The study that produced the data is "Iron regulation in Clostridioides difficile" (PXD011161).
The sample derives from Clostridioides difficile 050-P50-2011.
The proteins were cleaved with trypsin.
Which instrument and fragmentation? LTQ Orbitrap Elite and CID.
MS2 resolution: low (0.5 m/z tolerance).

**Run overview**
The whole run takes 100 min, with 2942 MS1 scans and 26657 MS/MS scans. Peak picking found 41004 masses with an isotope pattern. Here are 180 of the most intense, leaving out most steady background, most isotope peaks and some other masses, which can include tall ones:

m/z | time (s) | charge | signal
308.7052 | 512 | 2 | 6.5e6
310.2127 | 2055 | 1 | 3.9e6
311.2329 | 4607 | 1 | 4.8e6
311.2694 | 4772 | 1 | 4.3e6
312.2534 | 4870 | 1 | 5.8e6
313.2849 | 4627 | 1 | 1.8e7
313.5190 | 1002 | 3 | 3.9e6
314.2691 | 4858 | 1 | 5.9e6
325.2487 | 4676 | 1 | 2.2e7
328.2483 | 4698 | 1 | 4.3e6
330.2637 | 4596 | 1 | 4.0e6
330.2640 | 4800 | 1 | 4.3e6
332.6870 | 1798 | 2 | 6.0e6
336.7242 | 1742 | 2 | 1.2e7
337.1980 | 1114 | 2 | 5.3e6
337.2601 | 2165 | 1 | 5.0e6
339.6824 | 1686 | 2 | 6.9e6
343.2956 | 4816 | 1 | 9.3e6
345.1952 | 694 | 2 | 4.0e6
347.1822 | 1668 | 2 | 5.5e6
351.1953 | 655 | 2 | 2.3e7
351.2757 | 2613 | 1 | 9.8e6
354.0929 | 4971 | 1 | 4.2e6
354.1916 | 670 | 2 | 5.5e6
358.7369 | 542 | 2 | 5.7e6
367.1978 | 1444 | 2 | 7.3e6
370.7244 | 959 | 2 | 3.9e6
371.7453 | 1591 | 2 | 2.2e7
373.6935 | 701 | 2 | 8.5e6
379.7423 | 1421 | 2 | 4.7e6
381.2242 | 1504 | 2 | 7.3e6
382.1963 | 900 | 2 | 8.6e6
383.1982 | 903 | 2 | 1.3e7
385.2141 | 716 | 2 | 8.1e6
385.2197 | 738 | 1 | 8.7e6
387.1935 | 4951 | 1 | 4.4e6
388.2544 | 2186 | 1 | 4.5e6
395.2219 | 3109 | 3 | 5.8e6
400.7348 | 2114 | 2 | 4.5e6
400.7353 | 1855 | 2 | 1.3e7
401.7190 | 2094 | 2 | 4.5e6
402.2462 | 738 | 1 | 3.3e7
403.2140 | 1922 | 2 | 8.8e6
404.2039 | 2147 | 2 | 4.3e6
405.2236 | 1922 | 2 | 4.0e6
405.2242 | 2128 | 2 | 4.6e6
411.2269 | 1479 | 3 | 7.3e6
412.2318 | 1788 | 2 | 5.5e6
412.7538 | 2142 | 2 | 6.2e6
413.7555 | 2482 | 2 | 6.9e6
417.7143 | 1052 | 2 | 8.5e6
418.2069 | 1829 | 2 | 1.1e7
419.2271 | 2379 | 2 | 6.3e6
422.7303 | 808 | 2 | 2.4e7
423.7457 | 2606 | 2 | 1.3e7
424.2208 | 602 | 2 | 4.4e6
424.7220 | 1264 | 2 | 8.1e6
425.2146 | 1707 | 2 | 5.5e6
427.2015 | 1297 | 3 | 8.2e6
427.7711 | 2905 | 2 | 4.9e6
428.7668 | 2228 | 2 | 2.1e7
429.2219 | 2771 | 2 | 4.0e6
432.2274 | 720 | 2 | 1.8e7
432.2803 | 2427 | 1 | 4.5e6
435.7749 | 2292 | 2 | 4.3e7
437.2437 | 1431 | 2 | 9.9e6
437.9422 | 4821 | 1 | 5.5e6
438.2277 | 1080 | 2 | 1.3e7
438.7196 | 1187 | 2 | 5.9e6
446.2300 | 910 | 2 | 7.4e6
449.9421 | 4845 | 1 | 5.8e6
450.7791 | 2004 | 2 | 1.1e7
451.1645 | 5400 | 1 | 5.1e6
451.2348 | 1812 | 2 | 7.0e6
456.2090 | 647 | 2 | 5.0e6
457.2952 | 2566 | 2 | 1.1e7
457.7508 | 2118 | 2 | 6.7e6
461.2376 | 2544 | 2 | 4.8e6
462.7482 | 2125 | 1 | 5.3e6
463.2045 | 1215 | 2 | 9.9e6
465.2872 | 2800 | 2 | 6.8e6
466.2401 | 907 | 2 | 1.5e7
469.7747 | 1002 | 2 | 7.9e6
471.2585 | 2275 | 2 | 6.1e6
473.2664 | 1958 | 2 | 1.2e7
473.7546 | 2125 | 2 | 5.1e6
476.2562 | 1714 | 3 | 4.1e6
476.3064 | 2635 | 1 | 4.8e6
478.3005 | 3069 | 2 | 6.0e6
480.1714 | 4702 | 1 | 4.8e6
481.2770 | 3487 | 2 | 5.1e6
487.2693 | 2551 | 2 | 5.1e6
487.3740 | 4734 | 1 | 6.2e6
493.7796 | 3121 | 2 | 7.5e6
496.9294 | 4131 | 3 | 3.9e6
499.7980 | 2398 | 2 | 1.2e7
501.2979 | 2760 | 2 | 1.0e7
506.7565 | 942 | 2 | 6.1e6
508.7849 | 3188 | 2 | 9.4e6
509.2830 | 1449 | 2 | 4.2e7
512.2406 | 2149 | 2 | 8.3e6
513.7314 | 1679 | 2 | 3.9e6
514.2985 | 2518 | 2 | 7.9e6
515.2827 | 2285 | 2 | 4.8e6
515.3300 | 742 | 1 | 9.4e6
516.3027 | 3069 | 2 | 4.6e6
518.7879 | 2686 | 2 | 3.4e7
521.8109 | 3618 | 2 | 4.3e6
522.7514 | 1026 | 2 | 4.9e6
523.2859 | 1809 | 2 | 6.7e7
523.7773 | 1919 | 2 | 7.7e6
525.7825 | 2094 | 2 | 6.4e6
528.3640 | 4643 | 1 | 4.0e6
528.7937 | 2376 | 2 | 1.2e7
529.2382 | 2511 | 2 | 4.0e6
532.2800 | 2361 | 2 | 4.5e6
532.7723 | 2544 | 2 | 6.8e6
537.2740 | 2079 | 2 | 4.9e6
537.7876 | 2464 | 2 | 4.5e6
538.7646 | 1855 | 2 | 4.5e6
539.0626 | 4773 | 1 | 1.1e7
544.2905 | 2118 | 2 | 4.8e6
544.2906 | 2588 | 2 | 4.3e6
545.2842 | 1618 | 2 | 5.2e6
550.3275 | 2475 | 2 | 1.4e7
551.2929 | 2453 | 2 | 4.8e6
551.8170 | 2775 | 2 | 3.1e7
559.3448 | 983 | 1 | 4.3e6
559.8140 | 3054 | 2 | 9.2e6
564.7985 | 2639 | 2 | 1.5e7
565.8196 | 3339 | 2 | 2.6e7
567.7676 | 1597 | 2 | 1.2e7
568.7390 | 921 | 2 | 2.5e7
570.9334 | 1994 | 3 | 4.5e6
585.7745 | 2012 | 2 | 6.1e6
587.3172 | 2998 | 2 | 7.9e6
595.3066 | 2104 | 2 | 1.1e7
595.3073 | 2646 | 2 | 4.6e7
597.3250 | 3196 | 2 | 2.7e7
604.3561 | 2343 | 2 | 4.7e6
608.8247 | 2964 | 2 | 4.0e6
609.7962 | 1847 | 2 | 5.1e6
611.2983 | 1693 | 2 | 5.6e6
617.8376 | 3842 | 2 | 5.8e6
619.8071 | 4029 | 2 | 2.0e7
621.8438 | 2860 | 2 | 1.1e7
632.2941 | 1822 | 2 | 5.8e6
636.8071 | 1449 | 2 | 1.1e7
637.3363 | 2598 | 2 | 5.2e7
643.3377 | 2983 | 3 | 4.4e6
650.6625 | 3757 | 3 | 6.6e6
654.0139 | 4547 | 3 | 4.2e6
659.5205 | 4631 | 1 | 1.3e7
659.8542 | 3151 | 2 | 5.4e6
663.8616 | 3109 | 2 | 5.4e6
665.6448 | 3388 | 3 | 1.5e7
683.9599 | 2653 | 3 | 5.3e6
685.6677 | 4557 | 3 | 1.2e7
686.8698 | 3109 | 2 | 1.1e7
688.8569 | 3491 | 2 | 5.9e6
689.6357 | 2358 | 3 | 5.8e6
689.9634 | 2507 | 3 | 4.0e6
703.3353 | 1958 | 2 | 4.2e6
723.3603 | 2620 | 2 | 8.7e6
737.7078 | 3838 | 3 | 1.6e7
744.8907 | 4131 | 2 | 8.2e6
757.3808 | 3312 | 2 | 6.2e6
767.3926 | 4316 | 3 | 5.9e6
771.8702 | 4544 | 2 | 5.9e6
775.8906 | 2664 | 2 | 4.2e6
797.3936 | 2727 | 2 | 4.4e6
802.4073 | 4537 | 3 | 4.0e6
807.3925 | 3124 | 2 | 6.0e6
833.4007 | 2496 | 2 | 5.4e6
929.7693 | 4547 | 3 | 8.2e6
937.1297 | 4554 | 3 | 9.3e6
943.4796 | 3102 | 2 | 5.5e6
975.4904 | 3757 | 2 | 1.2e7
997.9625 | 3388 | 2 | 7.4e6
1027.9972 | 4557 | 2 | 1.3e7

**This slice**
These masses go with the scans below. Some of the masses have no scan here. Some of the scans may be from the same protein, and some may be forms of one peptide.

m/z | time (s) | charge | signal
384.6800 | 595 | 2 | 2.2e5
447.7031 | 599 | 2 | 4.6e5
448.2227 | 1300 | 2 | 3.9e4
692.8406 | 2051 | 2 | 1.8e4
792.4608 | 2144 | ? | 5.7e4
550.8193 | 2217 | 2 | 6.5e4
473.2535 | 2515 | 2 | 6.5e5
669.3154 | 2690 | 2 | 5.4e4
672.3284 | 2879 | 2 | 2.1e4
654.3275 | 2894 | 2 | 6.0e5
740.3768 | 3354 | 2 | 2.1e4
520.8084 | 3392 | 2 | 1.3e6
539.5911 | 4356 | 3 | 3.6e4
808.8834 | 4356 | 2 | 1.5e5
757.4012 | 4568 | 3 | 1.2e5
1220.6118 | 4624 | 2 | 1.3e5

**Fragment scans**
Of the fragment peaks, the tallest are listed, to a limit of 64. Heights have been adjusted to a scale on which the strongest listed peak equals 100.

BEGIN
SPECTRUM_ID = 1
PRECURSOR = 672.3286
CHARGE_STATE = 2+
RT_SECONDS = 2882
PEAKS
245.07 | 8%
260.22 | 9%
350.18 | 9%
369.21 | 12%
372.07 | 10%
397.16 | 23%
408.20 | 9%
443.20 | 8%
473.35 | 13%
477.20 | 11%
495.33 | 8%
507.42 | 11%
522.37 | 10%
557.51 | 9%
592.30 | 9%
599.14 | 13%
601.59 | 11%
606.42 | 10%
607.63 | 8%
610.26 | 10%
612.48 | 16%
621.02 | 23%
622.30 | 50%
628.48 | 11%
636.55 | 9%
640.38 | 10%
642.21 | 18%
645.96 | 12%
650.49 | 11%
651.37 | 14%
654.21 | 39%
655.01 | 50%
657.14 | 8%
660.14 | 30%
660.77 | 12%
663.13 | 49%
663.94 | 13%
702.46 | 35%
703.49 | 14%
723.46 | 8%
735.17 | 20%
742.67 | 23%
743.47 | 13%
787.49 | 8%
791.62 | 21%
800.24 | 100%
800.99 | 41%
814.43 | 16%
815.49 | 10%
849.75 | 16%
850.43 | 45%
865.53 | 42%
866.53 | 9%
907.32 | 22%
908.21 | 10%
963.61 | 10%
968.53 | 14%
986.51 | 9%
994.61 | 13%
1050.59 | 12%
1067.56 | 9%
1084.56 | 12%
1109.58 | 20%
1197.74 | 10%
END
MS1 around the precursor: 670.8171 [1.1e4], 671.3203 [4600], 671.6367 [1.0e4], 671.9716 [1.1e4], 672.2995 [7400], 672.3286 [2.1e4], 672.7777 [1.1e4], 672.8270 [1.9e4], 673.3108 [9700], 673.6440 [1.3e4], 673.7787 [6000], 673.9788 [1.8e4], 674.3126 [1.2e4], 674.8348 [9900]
Match: FSDEYTQNVLK, probability 99%
Peak identities: 260.22 = y(2), 473.35 = y(4), 702.46 = y(6), 865.53 = y(7), 994.61 = y(8), 1109.58 = y(9), 350.18 = b(3), 642.21 = b(5), 1084.56 = b(9), 1067.56 = b(9)-NH3, 663.13 = precursor-H2O^2, 703.49 = y(6) isotope, 866.53 = y(7) isotope

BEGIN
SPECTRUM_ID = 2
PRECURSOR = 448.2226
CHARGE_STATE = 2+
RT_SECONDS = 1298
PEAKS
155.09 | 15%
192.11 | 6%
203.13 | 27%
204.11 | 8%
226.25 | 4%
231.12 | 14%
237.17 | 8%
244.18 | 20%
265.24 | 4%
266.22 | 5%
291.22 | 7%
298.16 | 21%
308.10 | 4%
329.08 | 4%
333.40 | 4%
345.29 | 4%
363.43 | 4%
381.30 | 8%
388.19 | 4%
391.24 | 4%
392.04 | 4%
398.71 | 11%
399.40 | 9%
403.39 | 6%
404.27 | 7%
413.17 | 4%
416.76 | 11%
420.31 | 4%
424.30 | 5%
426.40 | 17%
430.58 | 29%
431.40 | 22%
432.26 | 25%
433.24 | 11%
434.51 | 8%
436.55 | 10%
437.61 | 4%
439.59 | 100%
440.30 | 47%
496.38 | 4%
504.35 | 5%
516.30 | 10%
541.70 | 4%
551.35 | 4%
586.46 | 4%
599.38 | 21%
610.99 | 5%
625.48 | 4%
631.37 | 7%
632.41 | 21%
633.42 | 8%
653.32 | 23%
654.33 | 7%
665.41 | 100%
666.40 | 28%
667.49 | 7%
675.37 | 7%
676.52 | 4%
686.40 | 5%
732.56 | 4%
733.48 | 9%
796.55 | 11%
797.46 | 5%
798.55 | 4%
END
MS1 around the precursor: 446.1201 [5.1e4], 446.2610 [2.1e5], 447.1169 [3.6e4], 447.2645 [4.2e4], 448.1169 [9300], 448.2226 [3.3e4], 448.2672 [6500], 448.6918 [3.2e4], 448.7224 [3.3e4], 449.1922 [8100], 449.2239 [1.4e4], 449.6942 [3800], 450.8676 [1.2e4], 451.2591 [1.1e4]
Match: VMNM[Oxidation]LSGK, probability 99%
Peak identities: 291.22 = y(3), 404.27 = y(4), 551.35 = y(5), 665.41 = y(6), 796.55 = y(7), 398.71 = y(7)^2, 231.12 = b(2), 345.29 = b(3), 675.37 = b(6)-NH3, 203.13 = a(2), 439.59 = precursor-H2O^2, 666.40 = y(6) isotope, 676.52 = b(6)-NH3 isotope, 797.46 = y(7) isotope

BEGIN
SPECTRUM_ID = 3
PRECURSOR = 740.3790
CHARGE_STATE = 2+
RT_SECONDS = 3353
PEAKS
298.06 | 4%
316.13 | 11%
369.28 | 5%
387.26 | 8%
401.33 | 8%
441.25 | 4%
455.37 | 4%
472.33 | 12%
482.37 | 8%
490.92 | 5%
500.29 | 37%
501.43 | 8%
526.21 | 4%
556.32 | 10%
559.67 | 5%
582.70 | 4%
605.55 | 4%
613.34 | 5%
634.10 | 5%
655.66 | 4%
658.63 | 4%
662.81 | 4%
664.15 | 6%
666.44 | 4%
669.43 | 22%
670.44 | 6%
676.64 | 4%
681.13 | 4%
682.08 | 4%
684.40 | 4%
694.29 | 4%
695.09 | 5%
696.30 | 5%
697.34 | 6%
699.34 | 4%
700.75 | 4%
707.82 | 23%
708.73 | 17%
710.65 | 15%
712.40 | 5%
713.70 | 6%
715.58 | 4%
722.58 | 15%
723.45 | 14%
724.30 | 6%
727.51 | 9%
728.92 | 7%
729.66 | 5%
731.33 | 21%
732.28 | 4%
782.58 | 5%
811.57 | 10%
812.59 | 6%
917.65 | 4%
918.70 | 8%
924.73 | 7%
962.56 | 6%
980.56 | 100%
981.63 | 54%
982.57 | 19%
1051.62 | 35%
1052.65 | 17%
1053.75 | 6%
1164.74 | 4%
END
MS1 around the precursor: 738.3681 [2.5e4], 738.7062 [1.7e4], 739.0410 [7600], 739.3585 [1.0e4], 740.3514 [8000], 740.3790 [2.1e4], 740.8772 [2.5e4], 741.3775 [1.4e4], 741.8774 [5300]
Match: LSDIAPTILDM[Oxidation]M[Oxidation]K, probability 95%
Peak identities: 441.25 = y(3), 556.32 = y(4), 669.43 = y(5), 782.58 = y(6), 980.56 = y(8), 490.92 = y(8)^2, 1051.62 = y(9), 1164.74 = y(10), 316.13 = b(3), 500.29 = b(5), 811.57 = b(8), 924.73 = b(9), 962.56 = y(8)-H2O, 482.37 = b(5)-H2O, 401.33 = a(4), 472.33 = a(5), 731.33 = precursor-H2O^2, 501.43 = b(5) isotope, 812.59 = b(8) isotope, 981.63 = y(8) isotope, 1052.65 = y(9) isotope

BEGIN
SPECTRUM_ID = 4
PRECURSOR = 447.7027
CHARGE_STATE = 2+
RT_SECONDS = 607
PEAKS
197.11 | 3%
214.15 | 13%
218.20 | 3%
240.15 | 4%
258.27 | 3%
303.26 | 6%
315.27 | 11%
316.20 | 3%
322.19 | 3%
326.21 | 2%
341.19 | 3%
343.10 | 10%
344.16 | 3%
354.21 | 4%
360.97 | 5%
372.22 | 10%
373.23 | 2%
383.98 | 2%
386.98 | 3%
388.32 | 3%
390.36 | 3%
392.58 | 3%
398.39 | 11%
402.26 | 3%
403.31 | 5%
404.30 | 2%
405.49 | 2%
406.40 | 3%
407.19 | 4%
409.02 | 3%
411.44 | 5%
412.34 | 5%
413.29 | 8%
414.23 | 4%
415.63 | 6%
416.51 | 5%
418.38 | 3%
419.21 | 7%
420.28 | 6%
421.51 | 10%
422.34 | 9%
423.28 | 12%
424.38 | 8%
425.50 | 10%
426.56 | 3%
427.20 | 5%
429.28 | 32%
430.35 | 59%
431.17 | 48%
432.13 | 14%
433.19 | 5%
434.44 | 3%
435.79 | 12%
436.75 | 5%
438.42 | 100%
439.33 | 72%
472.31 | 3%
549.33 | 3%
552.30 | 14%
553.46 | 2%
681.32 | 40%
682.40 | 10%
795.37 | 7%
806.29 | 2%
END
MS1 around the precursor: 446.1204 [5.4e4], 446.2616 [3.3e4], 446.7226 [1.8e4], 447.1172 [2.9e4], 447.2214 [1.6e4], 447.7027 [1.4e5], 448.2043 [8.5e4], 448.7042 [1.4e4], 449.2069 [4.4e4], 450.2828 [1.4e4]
Match: VNEETM[Oxidation]R, probability 99%
Peak identities: 322.19 = y(2), 423.28 = y(3), 552.30 = y(4), 681.32 = y(5), 795.37 = y(6), 398.39 = y(6)^2, 214.15 = b(2), 343.10 = b(3), 472.31 = b(4), 197.11 = b(2)-NH3, 326.21 = b(3)-NH3, 315.27 = a(3), 438.42 = precursor-H2O^2, 553.46 = y(4) isotope, 682.40 = y(5) isotope

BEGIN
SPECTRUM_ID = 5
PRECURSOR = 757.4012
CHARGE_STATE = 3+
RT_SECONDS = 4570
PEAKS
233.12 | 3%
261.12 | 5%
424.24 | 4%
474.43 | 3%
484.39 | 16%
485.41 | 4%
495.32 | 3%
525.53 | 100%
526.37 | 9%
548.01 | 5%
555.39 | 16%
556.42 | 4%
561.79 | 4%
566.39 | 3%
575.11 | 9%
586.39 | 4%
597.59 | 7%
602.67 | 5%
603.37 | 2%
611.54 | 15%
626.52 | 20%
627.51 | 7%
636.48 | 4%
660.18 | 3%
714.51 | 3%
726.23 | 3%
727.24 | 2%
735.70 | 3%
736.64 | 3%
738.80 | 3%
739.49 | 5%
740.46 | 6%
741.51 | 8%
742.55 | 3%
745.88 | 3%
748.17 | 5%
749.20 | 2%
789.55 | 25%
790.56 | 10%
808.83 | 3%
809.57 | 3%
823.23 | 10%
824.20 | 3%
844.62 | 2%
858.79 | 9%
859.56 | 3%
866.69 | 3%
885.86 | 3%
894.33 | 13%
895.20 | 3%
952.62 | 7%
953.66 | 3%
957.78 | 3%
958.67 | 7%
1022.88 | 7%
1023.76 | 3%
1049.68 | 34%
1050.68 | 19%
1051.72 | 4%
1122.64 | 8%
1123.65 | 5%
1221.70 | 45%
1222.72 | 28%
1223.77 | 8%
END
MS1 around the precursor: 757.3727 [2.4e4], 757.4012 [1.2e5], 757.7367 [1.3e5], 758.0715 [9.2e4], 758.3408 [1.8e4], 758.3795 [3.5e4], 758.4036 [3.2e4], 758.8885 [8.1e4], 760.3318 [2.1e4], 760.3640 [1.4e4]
Match: ILEDDKNFFVPYYAAPLVR, probability 99%
Peak identities: 484.39 = y(4), 555.39 = y(5), 626.52 = y(6), 789.55 = y(7), 952.62 = y(8), 1049.68 = y(9), 525.53 = y(9)^2, 575.11 = y(10)^2, 586.39 = b(5), 714.51 = b(6), 1122.64 = b(9), 1221.70 = b(10), 611.54 = b(10)^2, 741.51 = b(12)^2, 823.23 = b(13)^2, 858.79 = b(14)^2, 894.33 = b(15)^2, 485.41 = y(4) isotope, 556.42 = y(5) isotope, 627.51 = y(6) isotope, 790.56 = y(7) isotope, 953.66 = y(8) isotope, 1050.68 = y(9) isotope, 1123.65 = b(9) isotope, 1222.72 = b(10) isotope

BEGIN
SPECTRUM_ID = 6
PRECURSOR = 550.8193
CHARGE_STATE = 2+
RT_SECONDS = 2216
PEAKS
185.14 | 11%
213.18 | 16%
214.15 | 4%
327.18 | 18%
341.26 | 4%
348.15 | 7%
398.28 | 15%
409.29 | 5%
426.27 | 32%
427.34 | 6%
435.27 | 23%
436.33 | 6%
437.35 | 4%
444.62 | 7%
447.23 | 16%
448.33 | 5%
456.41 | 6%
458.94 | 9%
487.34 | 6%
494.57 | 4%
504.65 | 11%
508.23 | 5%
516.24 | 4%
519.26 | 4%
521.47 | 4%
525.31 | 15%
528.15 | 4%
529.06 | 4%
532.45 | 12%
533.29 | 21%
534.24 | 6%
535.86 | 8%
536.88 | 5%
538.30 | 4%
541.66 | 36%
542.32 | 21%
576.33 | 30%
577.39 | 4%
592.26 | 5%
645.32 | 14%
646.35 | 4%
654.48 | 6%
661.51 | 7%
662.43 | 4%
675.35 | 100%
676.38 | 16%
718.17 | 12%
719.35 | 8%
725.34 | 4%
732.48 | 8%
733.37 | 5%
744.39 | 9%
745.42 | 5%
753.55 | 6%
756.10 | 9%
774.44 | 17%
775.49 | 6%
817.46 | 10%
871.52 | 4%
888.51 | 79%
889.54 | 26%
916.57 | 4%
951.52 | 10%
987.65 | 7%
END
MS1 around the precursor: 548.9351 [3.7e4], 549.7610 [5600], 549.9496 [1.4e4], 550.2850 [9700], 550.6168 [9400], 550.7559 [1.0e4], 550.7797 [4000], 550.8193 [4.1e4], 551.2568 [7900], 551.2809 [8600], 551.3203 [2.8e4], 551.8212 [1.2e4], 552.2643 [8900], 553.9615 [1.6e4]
Match: IVNVVEVNSK, probability 99%
Peak identities: 348.15 = y(3), 447.23 = y(4), 576.33 = y(5), 675.35 = y(6), 774.44 = y(7), 888.51 = y(8), 987.65 = y(9), 213.18 = b(2), 327.18 = b(3), 426.27 = b(4), 525.31 = b(5), 654.48 = b(6), 753.55 = b(7), 871.52 = y(8)-NH3, 409.29 = b(4)-NH3, 508.23 = b(5)-NH3, 185.14 = a(2), 398.28 = a(4), 541.66 = precursor-H2O^2, 427.34 = b(4) isotope, 448.33 = y(4) isotope, 577.39 = y(5) isotope, 676.38 = y(6) isotope, 775.49 = y(7) isotope, 889.54 = y(8) isotope

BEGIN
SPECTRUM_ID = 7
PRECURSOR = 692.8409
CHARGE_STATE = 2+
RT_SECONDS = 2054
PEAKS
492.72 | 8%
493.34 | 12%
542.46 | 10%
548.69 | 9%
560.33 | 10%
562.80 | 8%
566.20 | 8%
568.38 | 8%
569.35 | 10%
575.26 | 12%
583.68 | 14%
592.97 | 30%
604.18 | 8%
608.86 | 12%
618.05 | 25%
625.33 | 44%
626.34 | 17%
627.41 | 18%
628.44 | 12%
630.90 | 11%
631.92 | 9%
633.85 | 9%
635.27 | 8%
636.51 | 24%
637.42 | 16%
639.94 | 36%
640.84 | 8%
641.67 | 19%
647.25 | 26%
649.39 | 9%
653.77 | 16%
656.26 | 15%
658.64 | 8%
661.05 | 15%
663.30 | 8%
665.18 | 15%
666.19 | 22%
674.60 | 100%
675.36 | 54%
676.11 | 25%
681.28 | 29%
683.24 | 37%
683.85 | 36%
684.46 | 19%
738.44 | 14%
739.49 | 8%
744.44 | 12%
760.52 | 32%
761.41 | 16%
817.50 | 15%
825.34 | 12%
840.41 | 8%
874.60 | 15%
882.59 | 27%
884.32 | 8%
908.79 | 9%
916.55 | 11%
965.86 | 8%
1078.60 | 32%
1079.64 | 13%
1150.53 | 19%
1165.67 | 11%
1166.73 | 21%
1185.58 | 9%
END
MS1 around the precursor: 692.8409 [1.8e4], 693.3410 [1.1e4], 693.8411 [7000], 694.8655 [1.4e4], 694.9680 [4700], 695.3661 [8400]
Match: ISSSKGSLGGGFSSGG, probability 99%
Peak identities: 568.38 = y(7), 625.33 = y(8), 738.44 = y(9), 825.34 = y(10), 882.59 = y(11), 592.97 = y(14)^2, 636.51 = y(15)^2, 560.33 = b(6), 647.25 = b(7), 760.52 = b(8), 817.50 = b(9), 874.60 = b(10), 1078.60 = b(12), 1165.67 = b(13), 683.85 = precursor-H2O^2, 626.34 = y(8) isotope, 739.49 = y(9) isotope, 761.41 = b(8) isotope, 1079.64 = b(12) isotope

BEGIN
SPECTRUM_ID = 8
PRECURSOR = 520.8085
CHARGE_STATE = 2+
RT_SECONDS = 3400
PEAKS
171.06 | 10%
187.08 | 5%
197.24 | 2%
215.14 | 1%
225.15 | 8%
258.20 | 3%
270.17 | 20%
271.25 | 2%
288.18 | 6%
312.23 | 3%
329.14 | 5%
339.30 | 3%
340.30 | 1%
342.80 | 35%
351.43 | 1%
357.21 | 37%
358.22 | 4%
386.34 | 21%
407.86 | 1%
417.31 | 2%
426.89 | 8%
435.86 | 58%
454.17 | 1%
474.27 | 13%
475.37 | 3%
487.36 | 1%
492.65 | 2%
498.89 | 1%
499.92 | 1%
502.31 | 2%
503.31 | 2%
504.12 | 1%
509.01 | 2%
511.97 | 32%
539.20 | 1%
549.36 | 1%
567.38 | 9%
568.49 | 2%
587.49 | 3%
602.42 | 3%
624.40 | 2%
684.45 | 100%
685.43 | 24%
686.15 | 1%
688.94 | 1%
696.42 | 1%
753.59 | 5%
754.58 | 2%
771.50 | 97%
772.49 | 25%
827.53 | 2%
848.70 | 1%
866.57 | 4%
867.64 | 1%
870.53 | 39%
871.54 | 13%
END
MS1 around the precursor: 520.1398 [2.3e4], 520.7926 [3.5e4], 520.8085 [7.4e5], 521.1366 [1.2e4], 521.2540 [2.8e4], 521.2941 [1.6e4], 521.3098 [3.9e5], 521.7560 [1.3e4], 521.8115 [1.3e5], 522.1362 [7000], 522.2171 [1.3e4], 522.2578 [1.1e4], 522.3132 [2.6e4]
Match: GIVSPLGEIR, probability 99%
Peak identities: 288.18 = y(2), 474.27 = y(4), 587.49 = y(5), 684.45 = y(6), 342.80 = y(6)^2, 771.50 = y(7), 386.34 = y(7)^2, 870.53 = y(8), 435.86 = y(8)^2, 171.06 = b(2), 270.17 = b(3), 357.21 = b(4), 567.38 = b(6), 624.40 = b(7), 866.57 = b(9), 426.89 = y(8)-H2O^2, 339.30 = b(4)-H2O, 329.14 = a(4), 511.97 = precursor-H2O^2, 358.22 = b(4) isotope, 475.37 = y(4) isotope, 568.49 = b(6) isotope, 685.43 = y(6) isotope, 772.49 = y(7) isotope, 867.64 = b(9) isotope, 871.54 = y(8) isotope

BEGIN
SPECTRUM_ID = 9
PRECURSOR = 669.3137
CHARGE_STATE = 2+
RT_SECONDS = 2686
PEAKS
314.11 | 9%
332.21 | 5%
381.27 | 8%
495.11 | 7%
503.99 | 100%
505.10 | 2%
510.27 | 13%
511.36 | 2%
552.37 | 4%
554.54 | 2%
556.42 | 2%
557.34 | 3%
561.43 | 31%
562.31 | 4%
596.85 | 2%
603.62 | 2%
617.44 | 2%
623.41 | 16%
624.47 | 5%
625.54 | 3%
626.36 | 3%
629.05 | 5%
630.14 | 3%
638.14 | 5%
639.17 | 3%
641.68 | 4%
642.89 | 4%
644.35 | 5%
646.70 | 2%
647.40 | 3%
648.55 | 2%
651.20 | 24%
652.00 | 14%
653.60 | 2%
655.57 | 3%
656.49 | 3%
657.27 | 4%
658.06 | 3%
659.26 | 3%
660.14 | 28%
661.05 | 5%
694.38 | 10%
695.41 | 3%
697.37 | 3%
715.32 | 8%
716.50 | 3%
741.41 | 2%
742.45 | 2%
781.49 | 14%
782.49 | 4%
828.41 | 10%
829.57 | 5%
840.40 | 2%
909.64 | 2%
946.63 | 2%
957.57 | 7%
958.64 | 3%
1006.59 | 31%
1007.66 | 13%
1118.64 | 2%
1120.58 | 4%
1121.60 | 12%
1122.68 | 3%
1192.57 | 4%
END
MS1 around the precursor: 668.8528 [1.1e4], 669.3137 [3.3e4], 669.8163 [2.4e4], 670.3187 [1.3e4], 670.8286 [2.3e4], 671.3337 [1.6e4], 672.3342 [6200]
Match: DTDPQSALEYAK, probability 99%
Peak identities: 381.27 = y(3), 510.27 = y(4), 623.41 = y(5), 694.38 = y(6), 781.49 = y(7), 909.64 = y(8), 1006.59 = y(9), 503.99 = y(9)^2, 1121.60 = y(10), 561.43 = y(10)^2, 332.21 = b(3), 557.34 = b(5), 644.35 = b(6), 715.32 = b(7), 828.41 = b(8), 957.57 = b(9), 1120.58 = b(10), 314.11 = b(3)-H2O, 697.37 = b(7)-H2O, 660.14 = precursor-H2O^2, 511.36 = y(4) isotope, 624.47 = y(5) isotope, 695.41 = y(6) isotope, 716.50 = b(7) isotope, 782.49 = y(7) isotope, 829.57 = b(8) isotope, 958.64 = b(9) isotope, 1007.66 = y(9) isotope, 1122.68 = y(10) isotope

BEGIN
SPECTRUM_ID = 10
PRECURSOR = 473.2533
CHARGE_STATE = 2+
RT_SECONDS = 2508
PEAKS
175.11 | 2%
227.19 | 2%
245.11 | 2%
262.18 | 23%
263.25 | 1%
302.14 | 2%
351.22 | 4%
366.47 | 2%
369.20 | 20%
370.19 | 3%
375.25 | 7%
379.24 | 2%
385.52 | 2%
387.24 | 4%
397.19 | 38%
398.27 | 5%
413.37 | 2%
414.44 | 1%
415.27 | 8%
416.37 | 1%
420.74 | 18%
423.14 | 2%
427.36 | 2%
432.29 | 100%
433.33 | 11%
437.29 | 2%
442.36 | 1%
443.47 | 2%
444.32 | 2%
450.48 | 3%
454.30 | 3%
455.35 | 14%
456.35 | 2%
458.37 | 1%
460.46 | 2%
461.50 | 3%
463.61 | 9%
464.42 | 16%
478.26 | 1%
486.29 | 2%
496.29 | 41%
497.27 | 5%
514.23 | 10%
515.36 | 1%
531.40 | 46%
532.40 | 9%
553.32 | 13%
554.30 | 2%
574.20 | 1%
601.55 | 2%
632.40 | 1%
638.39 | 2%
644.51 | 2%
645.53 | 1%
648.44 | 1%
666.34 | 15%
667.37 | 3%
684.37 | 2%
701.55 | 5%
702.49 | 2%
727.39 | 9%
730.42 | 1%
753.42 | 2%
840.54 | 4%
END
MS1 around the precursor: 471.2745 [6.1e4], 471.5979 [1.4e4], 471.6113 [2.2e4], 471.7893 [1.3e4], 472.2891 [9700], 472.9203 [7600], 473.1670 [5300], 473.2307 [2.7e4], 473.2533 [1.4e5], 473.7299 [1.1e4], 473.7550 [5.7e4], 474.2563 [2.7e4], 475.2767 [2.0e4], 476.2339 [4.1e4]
Match: EDGLVGLSR, probability 99%
Peak identities: 175.11 = y(1), 262.18 = y(2), 375.25 = y(3), 432.29 = y(4), 531.40 = y(5), 701.55 = y(7), 351.22 = y(7)^2, 302.14 = b(3), 514.23 = b(5), 397.19 = b(4)-H2O, 496.29 = b(5)-H2O, 553.32 = b(6)-H2O, 666.34 = b(7)-H2O, 387.24 = a(4), 486.29 = a(5), 464.42 = precursor-H2O^2, 398.27 = b(4)-H2O isotope, 433.33 = y(4) isotope, 515.36 = b(5) isotope, 532.40 = y(5) isotope, 702.49 = y(7) isotope

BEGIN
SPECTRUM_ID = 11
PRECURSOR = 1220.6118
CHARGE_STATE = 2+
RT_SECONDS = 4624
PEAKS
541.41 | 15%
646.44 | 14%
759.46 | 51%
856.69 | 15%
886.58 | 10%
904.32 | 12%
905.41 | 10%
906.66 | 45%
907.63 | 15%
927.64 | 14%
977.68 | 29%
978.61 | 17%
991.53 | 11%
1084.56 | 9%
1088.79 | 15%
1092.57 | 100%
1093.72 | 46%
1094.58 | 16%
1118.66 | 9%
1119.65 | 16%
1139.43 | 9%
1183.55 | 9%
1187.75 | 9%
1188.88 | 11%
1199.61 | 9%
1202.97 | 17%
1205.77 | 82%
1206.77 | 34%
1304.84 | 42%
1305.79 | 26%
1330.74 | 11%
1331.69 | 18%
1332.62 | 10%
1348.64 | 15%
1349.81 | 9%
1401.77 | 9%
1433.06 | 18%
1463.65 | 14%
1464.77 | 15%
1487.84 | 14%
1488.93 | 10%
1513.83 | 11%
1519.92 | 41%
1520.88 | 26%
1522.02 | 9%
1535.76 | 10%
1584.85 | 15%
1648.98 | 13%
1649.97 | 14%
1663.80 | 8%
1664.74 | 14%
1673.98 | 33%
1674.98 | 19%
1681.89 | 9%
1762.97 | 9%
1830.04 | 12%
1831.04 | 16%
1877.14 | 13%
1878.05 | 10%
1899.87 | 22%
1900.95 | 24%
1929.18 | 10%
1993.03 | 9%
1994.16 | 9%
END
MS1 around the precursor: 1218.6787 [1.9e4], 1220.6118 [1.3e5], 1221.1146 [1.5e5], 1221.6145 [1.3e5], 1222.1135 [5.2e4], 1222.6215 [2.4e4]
Match: YTALDNNESQVIDAFLTDGLIK, probability 99%
Peak identities: 646.44 = y(6), 759.46 = y(7), 906.66 = y(8), 977.68 = y(9), 1092.57 = y(10), 1205.77 = y(11), 1304.84 = y(12), 1519.92 = y(14), 1648.98 = y(15), 1762.97 = y(16), 1877.14 = y(17), 1088.79 = y(20)^2, 1139.43 = y(21)^2, 1348.64 = b(12), 1463.65 = b(13), 1681.89 = b(15), 1187.75 = y(11)-H2O, 991.53 = b(9)-NH3, 1118.66 = b(10)-H2O, 1119.65 = b(10)-NH3, 1330.74 = b(12)-H2O, 1331.69 = b(12)-NH3, 1663.80 = b(15)-H2O, 1664.74 = b(15)-NH3, 1993.03 = b(18)-H2O, 907.63 = y(8) isotope, 978.61 = y(9) isotope, 1093.72 = y(10) isotope, 1206.77 = y(11) isotope, 1305.79 = y(12) isotope, 1332.62 = b(12)-NH3 isotope, 1349.81 = b(12) isotope, 1464.77 = b(13) isotope, 1520.88 = y(14) isotope, 1649.97 = y(15) isotope, 1878.05 = y(17) isotope, 1994.16 = b(18)-H2O isotope

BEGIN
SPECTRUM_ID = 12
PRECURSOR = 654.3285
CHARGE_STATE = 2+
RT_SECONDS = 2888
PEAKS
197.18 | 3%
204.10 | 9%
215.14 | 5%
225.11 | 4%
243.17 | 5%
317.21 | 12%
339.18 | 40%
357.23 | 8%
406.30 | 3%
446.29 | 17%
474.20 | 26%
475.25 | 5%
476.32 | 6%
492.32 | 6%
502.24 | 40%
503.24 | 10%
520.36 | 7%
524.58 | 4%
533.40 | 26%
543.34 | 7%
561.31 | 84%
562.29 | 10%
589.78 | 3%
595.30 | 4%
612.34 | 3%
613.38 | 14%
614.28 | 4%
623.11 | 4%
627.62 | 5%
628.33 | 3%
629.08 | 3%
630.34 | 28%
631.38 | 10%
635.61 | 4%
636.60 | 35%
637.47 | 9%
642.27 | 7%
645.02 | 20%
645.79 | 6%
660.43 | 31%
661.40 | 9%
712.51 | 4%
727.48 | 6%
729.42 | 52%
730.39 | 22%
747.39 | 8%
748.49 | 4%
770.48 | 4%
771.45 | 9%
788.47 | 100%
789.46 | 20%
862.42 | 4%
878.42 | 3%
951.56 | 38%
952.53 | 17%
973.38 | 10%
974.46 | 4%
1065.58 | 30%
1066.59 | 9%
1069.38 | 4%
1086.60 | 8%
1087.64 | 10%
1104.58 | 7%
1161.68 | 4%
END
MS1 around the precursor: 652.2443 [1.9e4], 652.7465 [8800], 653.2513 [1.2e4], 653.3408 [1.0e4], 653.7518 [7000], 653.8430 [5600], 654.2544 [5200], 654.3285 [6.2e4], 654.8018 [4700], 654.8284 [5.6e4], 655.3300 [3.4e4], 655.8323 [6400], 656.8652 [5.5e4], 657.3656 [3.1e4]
Match: ELNYQVDELGK, probability 99%
Peak identities: 204.10 = y(2), 317.21 = y(3), 446.29 = y(4), 561.31 = y(5), 660.43 = y(6), 788.47 = y(7), 951.56 = y(8), 476.32 = y(8)^2, 1065.58 = y(9), 533.40 = y(9)^2, 243.17 = b(2), 357.23 = b(3), 520.36 = b(4), 747.39 = b(6), 862.42 = b(7), 1104.58 = b(9), 543.34 = y(5)-H2O, 770.48 = y(7)-H2O, 771.45 = y(7)-NH3, 225.11 = b(2)-H2O, 339.18 = b(3)-H2O, 502.24 = b(4)-H2O, 630.34 = b(5)-H2O, 729.42 = b(6)-H2O, 973.38 = b(8)-H2O, 1086.60 = b(9)-H2O, 215.14 = a(2), 492.32 = a(4), 562.29 = y(5) isotope, 631.38 = b(5)-H2O isotope, 661.40 = y(6) isotope, 748.49 = b(6) isotope, 789.46 = y(7) isotope, 952.53 = y(8) isotope, 1066.59 = y(9) isotope

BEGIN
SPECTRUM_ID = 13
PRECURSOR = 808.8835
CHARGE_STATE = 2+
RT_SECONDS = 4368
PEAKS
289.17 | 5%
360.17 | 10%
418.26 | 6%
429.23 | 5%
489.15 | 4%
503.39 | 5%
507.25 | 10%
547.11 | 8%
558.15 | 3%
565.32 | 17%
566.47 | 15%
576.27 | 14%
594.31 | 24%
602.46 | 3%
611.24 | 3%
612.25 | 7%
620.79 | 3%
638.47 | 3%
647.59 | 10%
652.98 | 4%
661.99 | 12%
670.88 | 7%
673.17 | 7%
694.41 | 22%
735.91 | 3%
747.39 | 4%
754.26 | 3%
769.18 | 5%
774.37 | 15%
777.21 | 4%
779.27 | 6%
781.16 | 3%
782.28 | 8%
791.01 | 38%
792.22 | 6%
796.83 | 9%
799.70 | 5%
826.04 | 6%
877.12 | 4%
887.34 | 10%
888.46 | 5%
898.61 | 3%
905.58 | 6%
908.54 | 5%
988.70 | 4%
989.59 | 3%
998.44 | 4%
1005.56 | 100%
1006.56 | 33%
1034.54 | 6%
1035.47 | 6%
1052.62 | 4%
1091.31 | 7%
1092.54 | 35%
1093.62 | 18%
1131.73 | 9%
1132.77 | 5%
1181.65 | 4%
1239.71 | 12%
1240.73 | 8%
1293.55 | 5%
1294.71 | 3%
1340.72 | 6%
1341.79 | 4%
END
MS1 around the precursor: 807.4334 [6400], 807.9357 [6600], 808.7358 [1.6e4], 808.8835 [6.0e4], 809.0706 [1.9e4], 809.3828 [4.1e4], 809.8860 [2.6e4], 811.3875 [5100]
Match: EFTFSPTLEFENR, probability 99%
Peak identities: 289.17 = y(2), 418.26 = y(3), 565.32 = y(4), 694.41 = y(5), 908.54 = y(7), 1005.56 = y(8), 503.39 = y(8)^2, 1092.54 = y(9), 1239.71 = y(10), 1340.72 = y(11), 670.88 = y(11)^2, 612.25 = b(5), 1052.62 = b(9), 661.99 = y(11)-H2O^2, 360.17 = b(3)-H2O, 507.25 = b(4)-H2O, 594.31 = b(5)-H2O, 905.58 = b(8)-H2O, 1034.54 = b(9)-H2O, 1181.65 = b(10)-H2O, 1006.56 = y(8) isotope, 1093.62 = y(9) isotope, 1240.73 = y(10) isotope, 1341.79 = y(11) isotope

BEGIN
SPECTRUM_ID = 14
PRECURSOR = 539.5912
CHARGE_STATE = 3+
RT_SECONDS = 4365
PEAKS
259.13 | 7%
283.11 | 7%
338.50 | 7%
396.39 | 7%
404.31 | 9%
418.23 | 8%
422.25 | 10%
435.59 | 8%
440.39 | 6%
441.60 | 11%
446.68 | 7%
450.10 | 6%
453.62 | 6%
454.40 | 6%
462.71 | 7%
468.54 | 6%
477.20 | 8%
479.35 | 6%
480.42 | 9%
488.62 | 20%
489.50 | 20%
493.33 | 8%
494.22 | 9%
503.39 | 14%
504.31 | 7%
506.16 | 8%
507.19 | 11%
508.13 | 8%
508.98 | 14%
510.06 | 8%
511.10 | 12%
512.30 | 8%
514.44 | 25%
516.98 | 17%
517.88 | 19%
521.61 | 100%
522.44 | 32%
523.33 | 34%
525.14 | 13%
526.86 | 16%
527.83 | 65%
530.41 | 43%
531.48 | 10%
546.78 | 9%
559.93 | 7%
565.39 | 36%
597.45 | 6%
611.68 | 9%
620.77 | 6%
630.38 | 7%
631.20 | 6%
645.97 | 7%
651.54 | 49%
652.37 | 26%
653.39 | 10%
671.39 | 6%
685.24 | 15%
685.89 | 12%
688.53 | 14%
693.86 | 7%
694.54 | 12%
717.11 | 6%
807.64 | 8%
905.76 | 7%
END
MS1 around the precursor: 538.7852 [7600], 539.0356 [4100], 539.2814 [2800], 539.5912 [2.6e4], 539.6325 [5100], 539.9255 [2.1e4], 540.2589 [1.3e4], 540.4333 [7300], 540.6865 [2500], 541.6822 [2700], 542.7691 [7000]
Same neutral mass as scan 13, in a different charge state and at about the same time. Shared peaks include scan 13's y(3), y(4), y(5) and y(8)^2.
Match: EFTFSPTLEFENR, probability 90%
Peak identities: 418.23 = y(3), 565.39 = y(4), 694.54 = y(5), 807.64 = y(6), 404.31 = y(6)^2, 503.39 = y(8)^2, 546.78 = y(9)^2, 525.14 = b(4), 526.86 = b(9)^2, 259.13 = b(2)-H2O, 517.88 = b(9)-H2O^2

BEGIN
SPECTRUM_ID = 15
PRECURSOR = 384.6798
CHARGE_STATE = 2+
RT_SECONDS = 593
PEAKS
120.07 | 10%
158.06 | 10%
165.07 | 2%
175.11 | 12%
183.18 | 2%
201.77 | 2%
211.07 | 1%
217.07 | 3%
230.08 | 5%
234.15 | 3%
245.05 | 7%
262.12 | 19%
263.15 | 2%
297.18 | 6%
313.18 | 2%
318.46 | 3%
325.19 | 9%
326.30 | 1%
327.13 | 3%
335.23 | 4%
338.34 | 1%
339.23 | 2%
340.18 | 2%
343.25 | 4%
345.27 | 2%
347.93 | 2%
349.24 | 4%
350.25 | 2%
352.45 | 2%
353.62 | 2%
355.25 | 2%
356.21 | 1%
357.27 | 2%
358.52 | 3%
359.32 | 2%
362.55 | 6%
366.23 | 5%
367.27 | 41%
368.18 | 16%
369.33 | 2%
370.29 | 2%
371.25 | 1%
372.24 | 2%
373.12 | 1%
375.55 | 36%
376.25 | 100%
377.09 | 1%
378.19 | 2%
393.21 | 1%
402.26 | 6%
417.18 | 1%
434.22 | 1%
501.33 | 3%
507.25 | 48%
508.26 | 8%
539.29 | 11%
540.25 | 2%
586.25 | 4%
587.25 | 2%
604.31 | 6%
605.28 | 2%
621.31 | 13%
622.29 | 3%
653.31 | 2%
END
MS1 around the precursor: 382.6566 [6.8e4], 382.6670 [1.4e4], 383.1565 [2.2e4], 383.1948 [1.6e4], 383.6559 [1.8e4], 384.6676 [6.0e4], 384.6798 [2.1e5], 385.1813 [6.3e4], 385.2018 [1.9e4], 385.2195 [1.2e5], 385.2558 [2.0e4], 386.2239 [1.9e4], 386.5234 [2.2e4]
Match: FNGDTSK, probability 95%
Peak identities: 335.23 = y(3), 507.25 = y(5), 621.31 = y(6), 262.12 = b(2), 245.05 = b(2)-NH3, 375.55 = precursor-H2O^2, 508.26 = y(5) isotope

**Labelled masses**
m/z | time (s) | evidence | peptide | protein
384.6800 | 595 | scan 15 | FNGDTSK | brnQ
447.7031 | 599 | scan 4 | VNEETM[Oxidation]R | ABC transporter permease subunit (A0A9P3YT40)
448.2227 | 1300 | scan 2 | VMNM[Oxidation]LSGK | ABC transporter permease subunit (A0A9P3YT40)
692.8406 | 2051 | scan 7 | ISSSKGSLGGGFSSGG | KRT10 of Homo sapiens (or a close relative), a contaminant
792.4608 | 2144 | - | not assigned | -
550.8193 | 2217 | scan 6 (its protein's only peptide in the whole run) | IVNVVEVNSK | bcsA (rests on one peptide)
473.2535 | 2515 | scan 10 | EDGLVGLSR | ABC transporter permease subunit (A0A9P3YT40)
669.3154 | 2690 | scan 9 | DTDPQSALEYAK | gpmI
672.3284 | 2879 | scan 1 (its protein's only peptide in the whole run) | FSDEYTQNVLK | codY (rests on one peptide)
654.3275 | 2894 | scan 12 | ELNYQVDELGK | ABC transporter permease subunit (A0A9P3YT40)
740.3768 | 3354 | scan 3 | LSDIAPTILDM[Oxidation]M[Oxidation]K | gpmI
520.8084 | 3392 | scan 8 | GIVSPLGEIR | brnQ
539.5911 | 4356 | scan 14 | EFTFSPTLEFENR | ABC transporter permease subunit (A0A9P3YT40)
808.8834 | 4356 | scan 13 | EFTFSPTLEFENR | ABC transporter permease subunit (A0A9P3YT40)
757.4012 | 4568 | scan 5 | ILEDDKNFFVPYYAAPLVR | ABC transporter permease subunit (A0A9P3YT40)
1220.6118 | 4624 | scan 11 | YTALDNNESQVIDAFLTDGLIK | ABC transporter permease subunit (A0A9P3YT40)

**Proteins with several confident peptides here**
- Scans 2, 4, 5, 10, 11, 12, 13 and 14: 7 peptides of ABC transporter permease subunit (KRQ00_003661, A0A9P3YT40). These scans cover residues 377-398, 416-437, 443-461 and 474-499 of its 515 residues.
- Scans 3 and 9: 2 peptides of 2,3-bisphosphoglycerate-independent phosphoglycerate mutase (gpmI, Q181T7). These scans cover residues 152-163 and 483-495 of its 510 residues.
- Scans 8 and 15: 2 peptides of Branched-chain amino acid transport system carrier protein (brnQ, A0A9P4D8H4). These scans cover residues 67-73 and 166-175 of its 430 residues.